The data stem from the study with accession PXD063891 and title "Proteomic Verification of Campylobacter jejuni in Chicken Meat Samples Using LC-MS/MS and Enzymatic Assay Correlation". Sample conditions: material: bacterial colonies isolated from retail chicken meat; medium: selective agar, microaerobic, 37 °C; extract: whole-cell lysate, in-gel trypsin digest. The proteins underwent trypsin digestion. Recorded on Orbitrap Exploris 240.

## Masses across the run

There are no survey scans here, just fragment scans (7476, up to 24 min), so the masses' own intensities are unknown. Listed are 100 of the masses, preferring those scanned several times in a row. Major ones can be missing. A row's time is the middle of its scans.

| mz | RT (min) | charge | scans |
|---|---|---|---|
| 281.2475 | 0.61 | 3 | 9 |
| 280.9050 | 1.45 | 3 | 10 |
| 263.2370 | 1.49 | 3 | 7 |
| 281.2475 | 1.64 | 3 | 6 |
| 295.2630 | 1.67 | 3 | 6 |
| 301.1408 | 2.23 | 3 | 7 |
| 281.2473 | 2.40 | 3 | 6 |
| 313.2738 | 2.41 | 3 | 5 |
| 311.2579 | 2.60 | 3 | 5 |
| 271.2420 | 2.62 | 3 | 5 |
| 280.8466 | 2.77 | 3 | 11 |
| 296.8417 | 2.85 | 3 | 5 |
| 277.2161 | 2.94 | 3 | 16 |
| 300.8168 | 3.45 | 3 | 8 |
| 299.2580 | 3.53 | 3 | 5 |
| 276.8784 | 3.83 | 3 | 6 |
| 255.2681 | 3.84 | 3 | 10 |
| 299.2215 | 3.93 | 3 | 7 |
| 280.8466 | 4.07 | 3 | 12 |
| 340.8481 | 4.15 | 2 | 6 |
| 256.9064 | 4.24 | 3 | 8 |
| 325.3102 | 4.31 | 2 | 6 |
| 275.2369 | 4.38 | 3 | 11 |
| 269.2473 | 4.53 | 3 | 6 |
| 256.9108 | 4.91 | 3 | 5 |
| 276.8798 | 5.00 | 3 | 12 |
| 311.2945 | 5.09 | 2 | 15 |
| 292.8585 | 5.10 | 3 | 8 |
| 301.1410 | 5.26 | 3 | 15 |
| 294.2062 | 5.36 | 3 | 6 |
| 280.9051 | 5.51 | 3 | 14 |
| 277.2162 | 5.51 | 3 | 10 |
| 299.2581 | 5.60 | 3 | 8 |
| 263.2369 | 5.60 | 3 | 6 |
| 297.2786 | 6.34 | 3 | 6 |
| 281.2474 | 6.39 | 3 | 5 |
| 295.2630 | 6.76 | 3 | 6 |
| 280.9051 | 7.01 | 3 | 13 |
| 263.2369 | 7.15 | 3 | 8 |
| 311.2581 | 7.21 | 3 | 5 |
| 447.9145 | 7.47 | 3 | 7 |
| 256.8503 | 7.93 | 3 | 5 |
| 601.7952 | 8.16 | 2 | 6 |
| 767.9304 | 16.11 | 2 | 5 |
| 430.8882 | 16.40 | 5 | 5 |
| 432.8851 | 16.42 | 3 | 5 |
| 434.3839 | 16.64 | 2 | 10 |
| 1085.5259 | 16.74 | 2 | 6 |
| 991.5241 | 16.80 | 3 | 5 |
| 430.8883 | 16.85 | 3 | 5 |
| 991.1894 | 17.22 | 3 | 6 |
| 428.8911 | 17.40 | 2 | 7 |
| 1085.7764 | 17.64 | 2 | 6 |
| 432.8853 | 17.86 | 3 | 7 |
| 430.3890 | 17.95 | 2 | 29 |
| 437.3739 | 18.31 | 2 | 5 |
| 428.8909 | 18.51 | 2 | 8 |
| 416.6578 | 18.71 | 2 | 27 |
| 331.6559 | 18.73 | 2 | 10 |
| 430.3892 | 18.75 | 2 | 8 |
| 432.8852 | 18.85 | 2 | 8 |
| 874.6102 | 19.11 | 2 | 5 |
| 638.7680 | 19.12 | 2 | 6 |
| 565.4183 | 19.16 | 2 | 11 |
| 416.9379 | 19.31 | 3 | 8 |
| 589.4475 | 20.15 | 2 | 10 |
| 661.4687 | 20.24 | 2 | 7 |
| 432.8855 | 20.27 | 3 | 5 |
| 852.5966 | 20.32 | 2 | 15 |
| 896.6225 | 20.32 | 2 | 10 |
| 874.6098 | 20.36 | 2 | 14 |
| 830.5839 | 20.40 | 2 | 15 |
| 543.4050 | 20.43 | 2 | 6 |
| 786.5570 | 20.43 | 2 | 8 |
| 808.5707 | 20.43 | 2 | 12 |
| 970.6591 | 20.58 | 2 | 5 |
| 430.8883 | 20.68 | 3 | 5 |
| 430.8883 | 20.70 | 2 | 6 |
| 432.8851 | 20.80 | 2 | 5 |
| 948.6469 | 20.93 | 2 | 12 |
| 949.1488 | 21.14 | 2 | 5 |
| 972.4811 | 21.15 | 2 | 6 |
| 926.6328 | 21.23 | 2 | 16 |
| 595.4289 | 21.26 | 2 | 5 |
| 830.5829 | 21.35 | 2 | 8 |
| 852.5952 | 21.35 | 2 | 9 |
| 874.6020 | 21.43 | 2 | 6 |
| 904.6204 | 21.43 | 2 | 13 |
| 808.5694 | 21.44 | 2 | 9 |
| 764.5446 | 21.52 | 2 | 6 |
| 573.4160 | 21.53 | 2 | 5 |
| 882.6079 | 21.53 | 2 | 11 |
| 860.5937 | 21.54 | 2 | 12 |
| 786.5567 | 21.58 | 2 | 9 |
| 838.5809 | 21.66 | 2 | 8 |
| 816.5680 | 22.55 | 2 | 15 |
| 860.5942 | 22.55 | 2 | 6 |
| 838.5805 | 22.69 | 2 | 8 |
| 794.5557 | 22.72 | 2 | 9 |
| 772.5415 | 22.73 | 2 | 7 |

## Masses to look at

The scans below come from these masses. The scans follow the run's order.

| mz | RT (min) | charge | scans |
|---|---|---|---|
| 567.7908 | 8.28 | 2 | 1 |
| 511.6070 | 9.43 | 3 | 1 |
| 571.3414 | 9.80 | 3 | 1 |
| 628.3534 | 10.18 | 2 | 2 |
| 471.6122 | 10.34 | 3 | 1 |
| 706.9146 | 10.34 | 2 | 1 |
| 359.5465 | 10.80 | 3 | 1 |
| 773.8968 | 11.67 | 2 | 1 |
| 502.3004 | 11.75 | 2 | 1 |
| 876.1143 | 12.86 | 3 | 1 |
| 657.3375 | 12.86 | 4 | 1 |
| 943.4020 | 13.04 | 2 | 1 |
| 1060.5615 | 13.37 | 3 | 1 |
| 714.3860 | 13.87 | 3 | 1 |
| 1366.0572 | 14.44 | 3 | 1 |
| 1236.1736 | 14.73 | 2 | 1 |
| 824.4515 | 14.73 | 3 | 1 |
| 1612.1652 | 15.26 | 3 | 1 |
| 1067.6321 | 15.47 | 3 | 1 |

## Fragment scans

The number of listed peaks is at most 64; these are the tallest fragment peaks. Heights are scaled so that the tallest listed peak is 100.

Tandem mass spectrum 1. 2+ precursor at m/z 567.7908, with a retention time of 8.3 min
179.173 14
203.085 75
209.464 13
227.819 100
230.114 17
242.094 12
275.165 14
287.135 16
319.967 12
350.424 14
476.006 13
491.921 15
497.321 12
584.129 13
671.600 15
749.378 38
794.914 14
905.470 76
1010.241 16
Suggested sequence: TQGVSLTGSER
Posterior probability: 0.90
Fragment annotation: 230.114 b2; 287.135 b3; 749.378 y7; 905.470 y9

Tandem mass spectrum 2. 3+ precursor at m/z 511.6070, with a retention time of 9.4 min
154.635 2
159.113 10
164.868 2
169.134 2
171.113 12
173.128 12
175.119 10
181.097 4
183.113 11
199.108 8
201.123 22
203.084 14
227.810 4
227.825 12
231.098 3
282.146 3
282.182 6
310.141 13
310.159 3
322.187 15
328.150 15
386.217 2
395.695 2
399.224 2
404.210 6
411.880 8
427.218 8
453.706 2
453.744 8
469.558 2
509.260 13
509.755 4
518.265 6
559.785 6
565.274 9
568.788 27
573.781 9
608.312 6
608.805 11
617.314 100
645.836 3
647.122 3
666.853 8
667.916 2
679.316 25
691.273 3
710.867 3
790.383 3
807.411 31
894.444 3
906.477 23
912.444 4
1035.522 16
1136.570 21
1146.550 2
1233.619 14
Suggested sequence: ISVPTEVKNNEFR
Posterior probability: 0.99
Fragment annotation: 171.113 PT-CO internal; 173.128 a2; 175.119 y1; 181.097 PT-H2O internal; 183.113 b2-H2O; 199.108 PT internal; 201.123 b2; 231.098 TE internal; 282.182 b3-H2O; 310.141 PTE-H2O internal; 322.187 y2; 328.150 PTE internal; 395.695 y6-NH3++; 404.210 y6++; 411.880 y10+++; 427.218 VPTE internal; 453.744 y7++; 509.260 y8-H2O++; 509.755 y8-NH3++; 518.265 y8++; 559.785 y9-H2O++; 565.274 y4; 568.788 y9++; 608.312 y10-H2O++; 608.805 y10-NH3++; 617.314 y10++; 666.853 y11++; 679.316 y5; 790.383 y6-NH3; 807.411 y6; 906.477 y7; 1035.522 y8; 1136.570 y9; 1233.619 y10

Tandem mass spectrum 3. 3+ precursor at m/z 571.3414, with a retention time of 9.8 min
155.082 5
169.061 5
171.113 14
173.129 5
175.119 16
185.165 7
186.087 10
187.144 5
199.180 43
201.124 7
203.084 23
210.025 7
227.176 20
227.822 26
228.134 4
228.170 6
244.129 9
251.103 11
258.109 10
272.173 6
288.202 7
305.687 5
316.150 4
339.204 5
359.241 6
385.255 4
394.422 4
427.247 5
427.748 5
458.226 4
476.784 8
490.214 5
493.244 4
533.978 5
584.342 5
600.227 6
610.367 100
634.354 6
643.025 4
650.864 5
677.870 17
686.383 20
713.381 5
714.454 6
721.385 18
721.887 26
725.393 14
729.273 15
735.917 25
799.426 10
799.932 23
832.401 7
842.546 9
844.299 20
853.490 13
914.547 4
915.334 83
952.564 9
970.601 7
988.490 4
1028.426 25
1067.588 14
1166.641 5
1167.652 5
Suggested sequence: LKVADNTGAKEILAIR
Posterior probability: 0.99
Fragment annotation: 175.119 y1; 288.202 y2; 359.241 y3; 584.342 y11-H2O++; 650.864 y12++; 677.870 y13-NH3++; 686.383 y13++; 714.454 y6; 735.917 y14++; 799.426 b8; 842.546 y7; 970.601 y9
Apparently also in the isolation window: LGVSSTVDVKDPGALPR, charge 3, m/z 570.98; its peaks: 171.113 b2; 272.173 y2; 385.255 y3; 610.367 y6; 725.393 y7; 853.490 y8; 1067.588 y10

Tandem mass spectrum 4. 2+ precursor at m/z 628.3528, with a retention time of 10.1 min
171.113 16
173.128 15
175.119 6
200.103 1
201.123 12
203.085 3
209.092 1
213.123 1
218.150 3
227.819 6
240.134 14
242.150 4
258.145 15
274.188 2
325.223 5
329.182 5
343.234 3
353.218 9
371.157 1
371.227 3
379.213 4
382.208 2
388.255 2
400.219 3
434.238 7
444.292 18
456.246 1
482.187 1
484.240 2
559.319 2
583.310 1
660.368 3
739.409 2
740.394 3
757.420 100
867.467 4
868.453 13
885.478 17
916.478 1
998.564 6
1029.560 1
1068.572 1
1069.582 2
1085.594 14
Suggested sequence: AVSLQPTDGLVR
Posterior probability: 0.99
Fragment annotation: 171.113 b2; 173.128 SL-CO internal; 175.119 y1; 201.123 SL internal; 240.134 b3-H2O; 242.150 LQ internal; 258.145 b3; 274.188 y2; 329.182 SLQ internal; 343.234 a4; 353.218 b4-H2O; 371.157 PTDG internal; 371.227 b4; 379.213 y7++; 434.238 y8-H2O++; 444.292 y4; 484.240 PTDGL internal; 559.319 y5; 583.310 PTDGLV internal; 660.368 y6; 739.409 y7-H2O; 740.394 y7-NH3; 757.420 y7; 867.467 y8-H2O; 868.453 y8-NH3; 885.478 y8; 998.564 y9; 1068.572 y10-NH3; 1069.582 y10-NH3 M+1; 1085.594 y10

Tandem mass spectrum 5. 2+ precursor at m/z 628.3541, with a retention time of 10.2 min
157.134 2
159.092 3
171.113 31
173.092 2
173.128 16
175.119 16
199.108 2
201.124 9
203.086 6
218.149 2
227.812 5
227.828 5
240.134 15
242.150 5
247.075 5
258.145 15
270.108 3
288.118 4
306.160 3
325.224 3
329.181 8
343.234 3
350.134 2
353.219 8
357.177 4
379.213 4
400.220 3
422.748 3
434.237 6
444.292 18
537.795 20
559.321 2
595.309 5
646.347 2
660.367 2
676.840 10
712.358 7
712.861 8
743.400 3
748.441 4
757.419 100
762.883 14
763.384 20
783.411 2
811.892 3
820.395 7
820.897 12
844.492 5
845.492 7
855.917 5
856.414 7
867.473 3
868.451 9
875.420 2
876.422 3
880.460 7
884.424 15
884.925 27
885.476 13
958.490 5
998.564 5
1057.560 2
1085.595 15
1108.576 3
Same precursor as scan 4 and at about the same time. Recurring here: that scan's y4, y5, y6, y7, y7++, y8, y9 and y10.
Suggested sequence: AVSLQPTDGLVR
Posterior probability: 0.99
Fragment annotation: 171.113 b2; 173.128 SL-CO internal; 175.119 y1; 199.108 PT internal; 201.124 SL internal; 240.134 b3-H2O; 242.150 LQ internal; 258.145 b3; 329.181 SLQ internal; 353.219 b4-H2O; 379.213 y7++; 434.237 y8-H2O++; 444.292 y4; 559.321 y5; 660.367 y6; 757.419 y7; 867.473 y8-H2O; 868.451 y8-NH3; 885.476 y8; 998.564 y9; 1085.595 y10

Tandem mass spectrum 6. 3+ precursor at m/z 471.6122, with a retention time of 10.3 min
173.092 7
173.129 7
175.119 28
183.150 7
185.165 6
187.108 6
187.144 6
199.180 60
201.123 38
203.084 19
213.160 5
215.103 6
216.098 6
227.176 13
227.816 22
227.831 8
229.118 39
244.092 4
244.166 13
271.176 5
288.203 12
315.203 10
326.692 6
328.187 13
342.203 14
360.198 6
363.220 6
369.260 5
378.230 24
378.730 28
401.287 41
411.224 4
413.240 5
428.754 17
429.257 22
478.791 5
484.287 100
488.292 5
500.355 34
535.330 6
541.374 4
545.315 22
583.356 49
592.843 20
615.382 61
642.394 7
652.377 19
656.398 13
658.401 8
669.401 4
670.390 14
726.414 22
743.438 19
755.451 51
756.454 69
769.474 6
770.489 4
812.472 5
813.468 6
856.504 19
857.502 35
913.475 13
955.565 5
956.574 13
Suggested sequence: RLVDVSQDVIIR
Posterior probability: 0.99
Fragment annotation: 175.119 y1; 271.176 y2-NH3; 288.203 y2; 326.692 b6-H2O++; 328.187 LVD internal; 363.220 y6-H2O++; 369.260 b3; 401.287 y3; 484.287 b4; 500.355 y4; 583.356 b5; 615.382 y5; 642.394 a6; 652.377 b6-H2O; 670.390 b6; 726.414 y6-NH3; 743.438 y6; 913.475 b8

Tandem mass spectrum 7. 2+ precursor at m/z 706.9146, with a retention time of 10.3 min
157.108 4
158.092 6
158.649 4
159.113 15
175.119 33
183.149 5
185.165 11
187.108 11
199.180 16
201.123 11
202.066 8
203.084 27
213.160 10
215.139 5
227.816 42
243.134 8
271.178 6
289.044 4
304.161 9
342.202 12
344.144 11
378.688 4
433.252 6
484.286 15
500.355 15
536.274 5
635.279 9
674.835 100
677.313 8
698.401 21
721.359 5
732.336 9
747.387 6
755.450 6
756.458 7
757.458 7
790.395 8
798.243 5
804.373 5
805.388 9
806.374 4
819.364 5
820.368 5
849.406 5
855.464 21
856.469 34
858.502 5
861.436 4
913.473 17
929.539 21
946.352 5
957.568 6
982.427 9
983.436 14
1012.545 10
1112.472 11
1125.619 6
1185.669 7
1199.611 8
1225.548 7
Same neutral mass as scan 6, at another charge and at about the same time. The peaks in common include that scan's b4, b8, y1 and y4.
Suggested sequence: RLVDVSQDVIIR
Posterior probability: 0.90
Fragment annotation: 157.108 y1-H2O; 158.092 y1-NH3; 175.119 y1; 271.178 y2-NH3; 484.286 b4; 500.355 y4; 698.401 precursor-NH3++; 913.473 b8; 929.539 y8; 1012.545 b9; 1125.619 b10

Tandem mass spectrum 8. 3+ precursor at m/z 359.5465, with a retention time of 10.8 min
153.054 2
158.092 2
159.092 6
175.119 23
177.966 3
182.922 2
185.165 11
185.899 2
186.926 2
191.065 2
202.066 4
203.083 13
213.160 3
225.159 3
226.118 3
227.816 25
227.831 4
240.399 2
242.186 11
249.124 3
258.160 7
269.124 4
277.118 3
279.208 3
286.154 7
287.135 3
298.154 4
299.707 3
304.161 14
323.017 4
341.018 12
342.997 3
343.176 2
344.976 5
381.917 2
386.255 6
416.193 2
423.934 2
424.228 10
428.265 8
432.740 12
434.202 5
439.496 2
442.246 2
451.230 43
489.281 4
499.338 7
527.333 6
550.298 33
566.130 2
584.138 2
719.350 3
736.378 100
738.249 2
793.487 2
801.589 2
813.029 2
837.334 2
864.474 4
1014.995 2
Suggested sequence: VLKWVFER
Posterior probability: 0.99
Fragment annotation: 158.092 y1-NH3; 159.092 W immonium; 175.119 y1; 185.165 a2; 213.160 b2; 226.118 y3++; 242.186 LK internal; 249.124 FE-CO internal; 277.118 FE internal; 286.154 y2-H2O; 287.135 y2-NH3; 304.161 y2; 424.228 y6-NH3++; 428.265 LKW internal; 432.740 y6++; 434.202 y3-NH3; 451.230 y3; 489.281 y7++; 499.338 a4; 527.333 b4; 550.298 y4; 719.350 y5-NH3; 736.378 y5; 864.474 y6

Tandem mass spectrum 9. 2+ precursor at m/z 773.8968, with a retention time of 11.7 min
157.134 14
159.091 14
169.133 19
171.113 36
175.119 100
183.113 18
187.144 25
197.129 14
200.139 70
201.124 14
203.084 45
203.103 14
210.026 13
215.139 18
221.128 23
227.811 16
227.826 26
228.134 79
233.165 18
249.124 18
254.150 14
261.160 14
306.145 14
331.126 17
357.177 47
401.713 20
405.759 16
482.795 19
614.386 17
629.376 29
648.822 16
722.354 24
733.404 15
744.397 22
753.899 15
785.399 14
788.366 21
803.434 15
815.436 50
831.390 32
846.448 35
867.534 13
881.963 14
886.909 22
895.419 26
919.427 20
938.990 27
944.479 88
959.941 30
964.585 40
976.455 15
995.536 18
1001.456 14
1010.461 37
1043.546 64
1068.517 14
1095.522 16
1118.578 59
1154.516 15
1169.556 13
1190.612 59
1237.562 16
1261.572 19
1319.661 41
Suggested sequence: NIEFVEADAAQLAR
Posterior probability: 0.50
Also possible: NLEFVEADAAQLAR, 0.50
Fragment annotation, assuming the first: 175.119 y1; 200.139 a2; 228.134 b2; 357.177 b3; 629.376 y6; 744.397 y7; 815.436 y8; 944.479 y9; 1043.546 y10; 1190.612 y11; 1319.661 y12

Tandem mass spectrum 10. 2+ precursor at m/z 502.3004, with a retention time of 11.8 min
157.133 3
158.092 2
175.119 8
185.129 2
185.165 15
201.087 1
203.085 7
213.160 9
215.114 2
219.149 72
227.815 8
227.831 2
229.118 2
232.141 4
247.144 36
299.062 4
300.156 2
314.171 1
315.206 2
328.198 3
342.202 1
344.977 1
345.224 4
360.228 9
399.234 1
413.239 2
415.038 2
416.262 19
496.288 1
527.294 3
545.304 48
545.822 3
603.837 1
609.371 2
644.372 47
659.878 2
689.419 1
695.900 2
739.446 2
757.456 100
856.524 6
Suggested sequence: FVLVEALGR
Posterior probability: 0.99
Fragment annotation: 157.133 AL-CO internal; 158.092 y1-NH3; 175.119 y1; 185.129 AL internal; 185.165 VL-CO internal; 201.087 EA internal; 213.160 VL internal; 215.114 y2-NH3; 219.149 a2; 229.118 VE internal; 232.141 y2; 247.144 b2; 300.156 VEA internal; 314.171 EAL internal; 328.198 y3-NH3; 342.202 LVE internal; 345.224 y3; 360.228 b3; 399.234 y4-NH3; 413.239 LVEA internal; 416.262 y4; 527.294 y5-H2O; 545.304 y5; 644.372 y6; 739.446 y7-H2O; 757.456 y7; 856.524 y8

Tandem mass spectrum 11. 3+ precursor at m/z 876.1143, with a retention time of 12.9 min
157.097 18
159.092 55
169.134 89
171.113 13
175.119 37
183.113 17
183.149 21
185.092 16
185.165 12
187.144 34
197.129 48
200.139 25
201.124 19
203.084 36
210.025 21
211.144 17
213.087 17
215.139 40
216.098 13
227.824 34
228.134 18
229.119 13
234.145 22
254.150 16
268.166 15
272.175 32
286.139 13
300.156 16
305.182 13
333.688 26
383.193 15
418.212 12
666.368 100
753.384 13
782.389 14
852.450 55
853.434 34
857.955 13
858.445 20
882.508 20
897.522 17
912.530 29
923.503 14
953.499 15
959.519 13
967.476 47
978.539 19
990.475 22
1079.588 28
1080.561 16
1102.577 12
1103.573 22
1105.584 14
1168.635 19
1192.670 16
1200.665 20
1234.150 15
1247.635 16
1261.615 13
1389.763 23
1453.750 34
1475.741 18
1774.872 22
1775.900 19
Suggested sequence: ITAYADRLIDDLDALDWPSAVHR
Posterior probability: 0.90
Fragment annotation: 159.092 W immonium; 175.119 y1; 187.144 a2; 197.129 b2-H2O; 215.139 b2; 268.166 b3-H2O; 300.156 LDA internal; 333.688 y6++; 418.212 y7-NH3++; 666.368 y6; 852.450 y7; 967.476 y8; 1080.561 y9; 1247.635 b11; 1475.741 b13

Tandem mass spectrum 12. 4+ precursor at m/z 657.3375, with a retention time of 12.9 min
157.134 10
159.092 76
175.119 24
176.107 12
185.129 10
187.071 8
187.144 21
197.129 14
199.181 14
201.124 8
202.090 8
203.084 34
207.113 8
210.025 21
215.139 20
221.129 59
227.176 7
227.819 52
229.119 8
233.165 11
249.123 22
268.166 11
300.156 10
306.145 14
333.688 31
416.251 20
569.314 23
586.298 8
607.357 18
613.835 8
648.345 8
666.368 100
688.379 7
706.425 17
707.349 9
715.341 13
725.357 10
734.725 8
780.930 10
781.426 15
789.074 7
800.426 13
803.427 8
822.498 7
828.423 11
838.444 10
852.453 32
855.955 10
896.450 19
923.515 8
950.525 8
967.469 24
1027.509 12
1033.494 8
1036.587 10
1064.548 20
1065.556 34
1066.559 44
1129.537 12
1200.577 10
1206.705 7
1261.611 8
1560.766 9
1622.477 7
Same neutral mass as scan 11, in a different charge state and at about the same time. Shared peaks include scan 11's b2, y1, y6, y6++, y7 and y8.
Suggested sequence: ITAYADRLIDDLDALDWPSAVHR
Posterior probability: 0.90
Fragment annotation: 159.092 W immonium; 175.119 y1; 187.144 a2; 197.129 b2-H2O; 215.139 b2; 268.166 b3-H2O; 300.156 LDA internal; 306.145 AYA internal; 333.688 y6++; 569.314 y5; 666.368 y6; 852.453 y7; 967.469 y8

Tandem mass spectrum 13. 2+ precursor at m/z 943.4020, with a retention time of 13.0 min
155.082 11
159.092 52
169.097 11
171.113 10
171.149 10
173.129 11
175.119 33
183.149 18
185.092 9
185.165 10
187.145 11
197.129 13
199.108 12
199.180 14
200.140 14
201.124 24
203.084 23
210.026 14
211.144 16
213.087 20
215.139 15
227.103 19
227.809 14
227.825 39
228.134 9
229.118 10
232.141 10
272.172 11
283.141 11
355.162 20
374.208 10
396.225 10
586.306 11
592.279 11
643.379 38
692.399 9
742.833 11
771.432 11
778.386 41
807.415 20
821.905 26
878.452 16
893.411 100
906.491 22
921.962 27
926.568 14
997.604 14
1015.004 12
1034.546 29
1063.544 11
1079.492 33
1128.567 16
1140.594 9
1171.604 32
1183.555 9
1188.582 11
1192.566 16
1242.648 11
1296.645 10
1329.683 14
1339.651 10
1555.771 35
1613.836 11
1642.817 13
Suggested sequence: DDDNSFLWPGFSENSR
Posterior probability: 0.90
Fragment annotation: 159.092 W immonium; 175.119 y1; 592.279 y5; 893.411 y8; 1079.492 y9; 1192.566 y10; 1339.651 y11
Apparently also in the isolation window: LPDSGLRSPNMQWDFWSLSPESAHQVAYLMGPR, charge 4, m/z 943.95; its peaks: 211.144 b2; 272.172 y2; 807.415 y7; 906.491 y8; 1034.546 y9; 1171.604 y10; 1242.648 y11; 1296.645 b12; 1329.683 y12; 1555.771 y14

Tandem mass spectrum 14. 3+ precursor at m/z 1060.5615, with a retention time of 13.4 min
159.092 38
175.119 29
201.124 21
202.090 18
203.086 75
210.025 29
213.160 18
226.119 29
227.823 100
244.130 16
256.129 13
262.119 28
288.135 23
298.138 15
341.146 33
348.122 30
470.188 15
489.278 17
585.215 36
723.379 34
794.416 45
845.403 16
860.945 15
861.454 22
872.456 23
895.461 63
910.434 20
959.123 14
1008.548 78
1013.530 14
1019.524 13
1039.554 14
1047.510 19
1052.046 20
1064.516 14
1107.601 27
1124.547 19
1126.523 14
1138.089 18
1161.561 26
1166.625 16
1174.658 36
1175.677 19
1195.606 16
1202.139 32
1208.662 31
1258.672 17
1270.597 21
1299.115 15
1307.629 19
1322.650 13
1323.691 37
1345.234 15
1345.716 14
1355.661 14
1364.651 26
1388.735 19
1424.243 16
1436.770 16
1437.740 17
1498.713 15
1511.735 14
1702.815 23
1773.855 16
Suggested sequence: IGYASTALAGRIPNSEAALDTVLTAAYGVTGR
Posterior probability: 0.99
Fragment annotation: 175.119 y1; 226.119 TAA-H2O internal; 244.130 TAA internal; 489.278 y5; 723.379 y7; 794.416 y8; 872.456 b18++; 895.461 y9; 1008.548 y10; 1166.625 y23++; 1174.658 b12; 1202.139 y24++; 1208.662 y12; 1258.672 y25++; 1323.691 y13; 1424.243 b29++; 1436.770 y14

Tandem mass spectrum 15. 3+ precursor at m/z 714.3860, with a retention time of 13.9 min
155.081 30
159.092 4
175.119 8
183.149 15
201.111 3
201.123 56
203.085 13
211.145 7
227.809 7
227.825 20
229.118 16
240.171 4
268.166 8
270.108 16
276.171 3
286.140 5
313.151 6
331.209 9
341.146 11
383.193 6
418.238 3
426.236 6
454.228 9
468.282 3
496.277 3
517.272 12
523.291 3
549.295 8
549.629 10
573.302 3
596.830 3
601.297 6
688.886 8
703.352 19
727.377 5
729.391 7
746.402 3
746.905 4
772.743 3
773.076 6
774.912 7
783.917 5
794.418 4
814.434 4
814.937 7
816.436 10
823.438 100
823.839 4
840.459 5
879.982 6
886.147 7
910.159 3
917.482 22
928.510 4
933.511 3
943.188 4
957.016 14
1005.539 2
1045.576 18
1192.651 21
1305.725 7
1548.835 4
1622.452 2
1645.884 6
Suggested sequence: DLGPLPGDALFKTLWGEGVR
Posterior probability: 0.99
Fragment annotation: 155.081 GP internal; 159.092 W immonium; 175.119 y1; 183.149 PL-CO internal; 201.123 a2; 211.145 PL internal; 229.118 b2; 268.166 LGP internal; 270.108 PGD internal; 276.171 FK internal; 286.140 b3; 331.209 y3; 341.146 PGDA internal; 383.193 b4; 454.228 PGDAL internal; 468.282 a5; 496.277 b5; 517.272 y5; 523.291 y9++; 596.830 y10++; 601.297 PGDALF internal; 688.886 y12++; 703.352 y6; 746.402 y13++; 746.905 y13++ M+1; 774.912 y14++; 814.434 y15-H2O++; 814.937 y15-H2O++ M+1; 816.436 y7; 823.438 y15++; 879.982 y16++; 917.482 y8; 928.510 y17++; 957.016 y18++; 1045.576 y9; 1192.651 y10; 1305.725 y11; 1548.835 y14; 1645.884 y15

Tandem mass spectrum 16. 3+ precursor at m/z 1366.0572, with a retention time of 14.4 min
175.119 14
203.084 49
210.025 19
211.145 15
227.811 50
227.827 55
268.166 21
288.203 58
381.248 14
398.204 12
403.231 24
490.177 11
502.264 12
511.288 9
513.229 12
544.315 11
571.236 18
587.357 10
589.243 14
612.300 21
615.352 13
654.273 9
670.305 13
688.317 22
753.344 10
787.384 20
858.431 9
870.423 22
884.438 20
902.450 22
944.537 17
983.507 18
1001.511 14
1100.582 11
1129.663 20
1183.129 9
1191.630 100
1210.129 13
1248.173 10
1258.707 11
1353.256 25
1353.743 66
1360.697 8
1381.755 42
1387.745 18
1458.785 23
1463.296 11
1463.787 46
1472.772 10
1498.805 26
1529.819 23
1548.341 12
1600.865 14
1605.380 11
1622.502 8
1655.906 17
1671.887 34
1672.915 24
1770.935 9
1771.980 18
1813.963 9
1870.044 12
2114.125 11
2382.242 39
Suggested sequence: VVSEGTDVTLVAYGPLIPTAQDVVAAAAEEGKSVELIDLR
Posterior probability: 0.99
Fragment annotation: 175.119 y1; 211.145 PL internal; 268.166 b3-H2O; 288.203 y2; 381.248 GPLI internal; 398.204 PTAQ internal; 403.231 y3; 513.229 PTAQD internal; 612.300 PTAQDV internal; 670.305 b7-H2O; 688.317 b7; 787.384 b8; 870.423 b9-H2O; 944.537 y8; 983.507 b10-H2O; 1001.511 b10; 1100.582 b11; 1129.663 y10; 1183.129 y23-NH3++; 1191.630 y23++; 1248.173 y24++; 1258.707 y11; 1353.256 y26++; 1381.755 y27++; 1387.745 y12; 1458.785 y13; 1463.296 y28++; 1498.805 y29++; 1529.819 y14; 1548.341 y30++; 1600.865 y15; 1671.887 y16; 1770.935 y17; 1870.044 y18; 2382.242 y23

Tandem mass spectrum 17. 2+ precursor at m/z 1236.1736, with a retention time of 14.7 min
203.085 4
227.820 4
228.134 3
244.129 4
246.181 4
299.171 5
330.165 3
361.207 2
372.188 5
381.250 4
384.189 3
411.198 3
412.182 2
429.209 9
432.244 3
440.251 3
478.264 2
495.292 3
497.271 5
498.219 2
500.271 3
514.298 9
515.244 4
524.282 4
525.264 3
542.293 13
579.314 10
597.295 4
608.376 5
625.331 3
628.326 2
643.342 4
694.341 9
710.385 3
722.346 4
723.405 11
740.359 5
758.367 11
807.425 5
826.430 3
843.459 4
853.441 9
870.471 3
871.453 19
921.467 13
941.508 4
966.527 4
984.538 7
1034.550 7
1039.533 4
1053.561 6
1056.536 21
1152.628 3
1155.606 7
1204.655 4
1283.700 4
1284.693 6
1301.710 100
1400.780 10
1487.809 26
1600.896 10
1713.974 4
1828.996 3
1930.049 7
Suggested sequence: SGVQGITDLISVPGLINLDFADVK
Posterior probability: 0.99
Fragment annotation: 228.134 VQ internal; 244.129 b3; 246.181 y2; 299.171 QGI internal; 330.165 ITD internal; 361.207 y3; 372.188 b4; 381.250 PGLI internal; 411.198 b5-H2O; 412.182 b5-NH3; 429.209 b5; 432.244 y4; 495.292 PGLIN internal; 514.298 a6; 524.282 b6-H2O; 525.264 b6-NH3; 542.293 b6; 579.314 y5; 608.376 PGLINL internal; 625.331 b7-H2O; 643.342 b7; 694.341 y6; 740.359 b8-H2O; 758.367 b8; 807.425 y7; 843.459 a9; 853.441 b9-H2O; 871.453 b9; 921.467 y8; 966.527 b10-H2O; 984.538 b10; 1034.550 y9; 1053.561 b11-H2O; 1152.628 b12-H2O; 1204.655 y11; 1283.700 y12-H2O; 1284.693 y12-NH3; 1301.710 y12; 1400.780 y13; 1487.809 y14; 1600.896 y15; 1713.974 y16; 1828.996 y17; 1930.049 y18

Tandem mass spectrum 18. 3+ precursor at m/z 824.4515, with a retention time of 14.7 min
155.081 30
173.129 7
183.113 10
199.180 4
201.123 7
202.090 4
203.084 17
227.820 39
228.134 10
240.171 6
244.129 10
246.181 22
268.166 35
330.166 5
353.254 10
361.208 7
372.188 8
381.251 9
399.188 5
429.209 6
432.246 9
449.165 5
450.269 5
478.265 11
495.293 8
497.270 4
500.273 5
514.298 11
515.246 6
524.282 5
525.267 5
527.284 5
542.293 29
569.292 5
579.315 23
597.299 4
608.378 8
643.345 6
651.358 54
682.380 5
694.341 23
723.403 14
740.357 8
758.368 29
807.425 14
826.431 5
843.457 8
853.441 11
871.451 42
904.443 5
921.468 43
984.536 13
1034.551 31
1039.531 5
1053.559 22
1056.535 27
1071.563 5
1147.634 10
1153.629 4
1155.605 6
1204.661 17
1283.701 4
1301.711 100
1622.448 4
The same neutral mass as scan 17, in a different charge state and at about the same time. Shared peaks include scan 17's y4, y5, y6, y7, y8, y9, y11 and y12.
Suggested sequence: SGVQGITDLISVPGLINLDFADVK
Posterior probability: 0.99
Fragment annotation: 155.081 PG internal; 173.129 IS-CO internal; 183.113 IS-H2O internal; 201.123 IS internal; 228.134 VQ internal; 244.129 b3; 246.181 y2; 268.166 PGL internal; 330.166 ITD internal; 361.208 y3; 372.188 b4; 381.251 PGLI internal; 429.209 b5; 432.246 y4; 449.165 DFAD internal; 495.293 PGLIN internal; 514.298 a6; 524.282 b6-H2O; 525.267 b6-NH3; 542.293 b6; 579.315 y5; 608.378 PGLINL internal; 643.345 b7; 651.358 y12++; 694.341 y6; 740.357 b8-H2O; 758.368 b8; 807.425 y7; 843.457 a9; 853.441 b9-H2O; 871.451 b9; 904.443 y8-NH3; 921.468 y8; 984.536 b10; 1034.551 y9; 1053.559 b11-H2O; 1071.563 b11; 1147.634 y10; 1204.661 y11; 1283.701 y12-H2O; 1301.711 y12

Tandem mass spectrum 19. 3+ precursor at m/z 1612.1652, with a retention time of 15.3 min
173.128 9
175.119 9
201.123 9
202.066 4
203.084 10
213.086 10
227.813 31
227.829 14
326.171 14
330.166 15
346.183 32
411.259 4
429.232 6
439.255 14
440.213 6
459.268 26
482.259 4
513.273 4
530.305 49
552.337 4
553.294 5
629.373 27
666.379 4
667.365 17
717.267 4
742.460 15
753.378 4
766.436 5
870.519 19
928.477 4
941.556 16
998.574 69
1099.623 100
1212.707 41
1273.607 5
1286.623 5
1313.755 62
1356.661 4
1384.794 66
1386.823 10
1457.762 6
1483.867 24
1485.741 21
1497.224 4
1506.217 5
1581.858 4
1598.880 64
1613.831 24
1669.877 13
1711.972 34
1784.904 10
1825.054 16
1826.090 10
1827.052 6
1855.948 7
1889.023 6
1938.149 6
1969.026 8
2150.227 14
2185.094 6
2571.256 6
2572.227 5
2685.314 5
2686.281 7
Suggested sequence: no peptide assigned

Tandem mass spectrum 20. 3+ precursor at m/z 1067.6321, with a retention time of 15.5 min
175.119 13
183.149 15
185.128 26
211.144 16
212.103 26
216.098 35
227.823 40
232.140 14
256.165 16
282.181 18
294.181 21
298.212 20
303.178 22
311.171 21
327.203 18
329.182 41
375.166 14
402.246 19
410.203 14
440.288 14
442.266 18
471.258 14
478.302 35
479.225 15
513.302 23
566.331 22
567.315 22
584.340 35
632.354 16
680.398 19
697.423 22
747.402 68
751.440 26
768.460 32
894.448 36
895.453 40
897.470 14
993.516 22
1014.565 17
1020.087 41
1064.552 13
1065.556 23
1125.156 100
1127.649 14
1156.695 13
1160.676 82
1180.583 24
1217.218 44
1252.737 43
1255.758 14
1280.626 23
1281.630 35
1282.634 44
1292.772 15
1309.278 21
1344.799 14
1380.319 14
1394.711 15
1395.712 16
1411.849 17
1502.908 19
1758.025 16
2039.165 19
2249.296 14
Suggested sequence: NTLIAALAIAPLPAILVFRDLGPLPGDALFK
Posterior probability: 0.99
Fragment annotation: 183.149 PL-CO internal; 211.144 PL internal; 216.098 b2; 256.165 IAA internal; 282.181 IAP internal; 294.181 y2; 311.171 b3-H2O; 327.203 AALA internal; 329.182 b3; 442.266 b4; 478.302 y4; 513.302 b5; 566.331 b6-H2O; 567.315 b6-NH3; 584.340 b6; 680.398 b7-NH3; 697.423 b7; 747.402 y7; 751.440 b8-NH3; 768.460 b8; 1014.565 y10; 1020.087 y19++; 1125.156 y21++; 1127.649 y11; 1160.676 y22++; 1217.218 y23++; 1252.737 y24++; 1309.278 y25++; 1344.799 y26++; 1380.319 y27++; 2039.165 y19; 2249.296 y21
Apparently also in the isolation window: IALIDGQWVAFPNYSQLTDAVFDMVVAGR, charge 3, m/z 1066.21; its peaks: 175.119 y1; 185.128 b2; 232.140 y2; 298.212 b3; 303.178 y3; 402.246 y4; 632.354 y6; 894.448 y8; 993.516 y9; 1064.552 y10; 1280.626 y12

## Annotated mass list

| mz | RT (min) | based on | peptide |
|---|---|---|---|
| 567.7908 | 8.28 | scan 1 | TQGVSLTGSER |
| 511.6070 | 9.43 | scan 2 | ISVPTEVKNNEFR |
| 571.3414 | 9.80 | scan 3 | LKVADNTGAKEILAIR |
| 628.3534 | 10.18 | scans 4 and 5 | AVSLQPTDGLVR |
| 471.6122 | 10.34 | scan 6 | RLVDVSQDVIIR |
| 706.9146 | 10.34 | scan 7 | RLVDVSQDVIIR |
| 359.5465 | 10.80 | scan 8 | VLKWVFER |
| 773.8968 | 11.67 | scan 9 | NIEFVEADAAQLAR (I or L uncertain) |
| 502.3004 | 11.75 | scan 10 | FVLVEALGR |
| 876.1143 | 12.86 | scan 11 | ITAYADRLIDDLDALDWPSAVHR |
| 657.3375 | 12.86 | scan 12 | ITAYADRLIDDLDALDWPSAVHR |
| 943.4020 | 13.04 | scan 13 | DDDNSFLWPGFSENSR |
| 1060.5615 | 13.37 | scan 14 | IGYASTALAGRIPNSEAALDTVLTAAYGVTGR |
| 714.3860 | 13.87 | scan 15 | DLGPLPGDALFKTLWGEGVR |
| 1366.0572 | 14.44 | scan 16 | VVSEGTDVTLVAYGPLIPTAQDVVAAAAEEGKSVELIDLR |
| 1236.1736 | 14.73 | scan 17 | SGVQGITDLISVPGLINLDFADVK |
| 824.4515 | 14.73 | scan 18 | SGVQGITDLISVPGLINLDFADVK |
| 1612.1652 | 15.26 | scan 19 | no label |
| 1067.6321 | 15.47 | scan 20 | NTLIAALAIAPLPAILVFRDLGPLPGDALFK |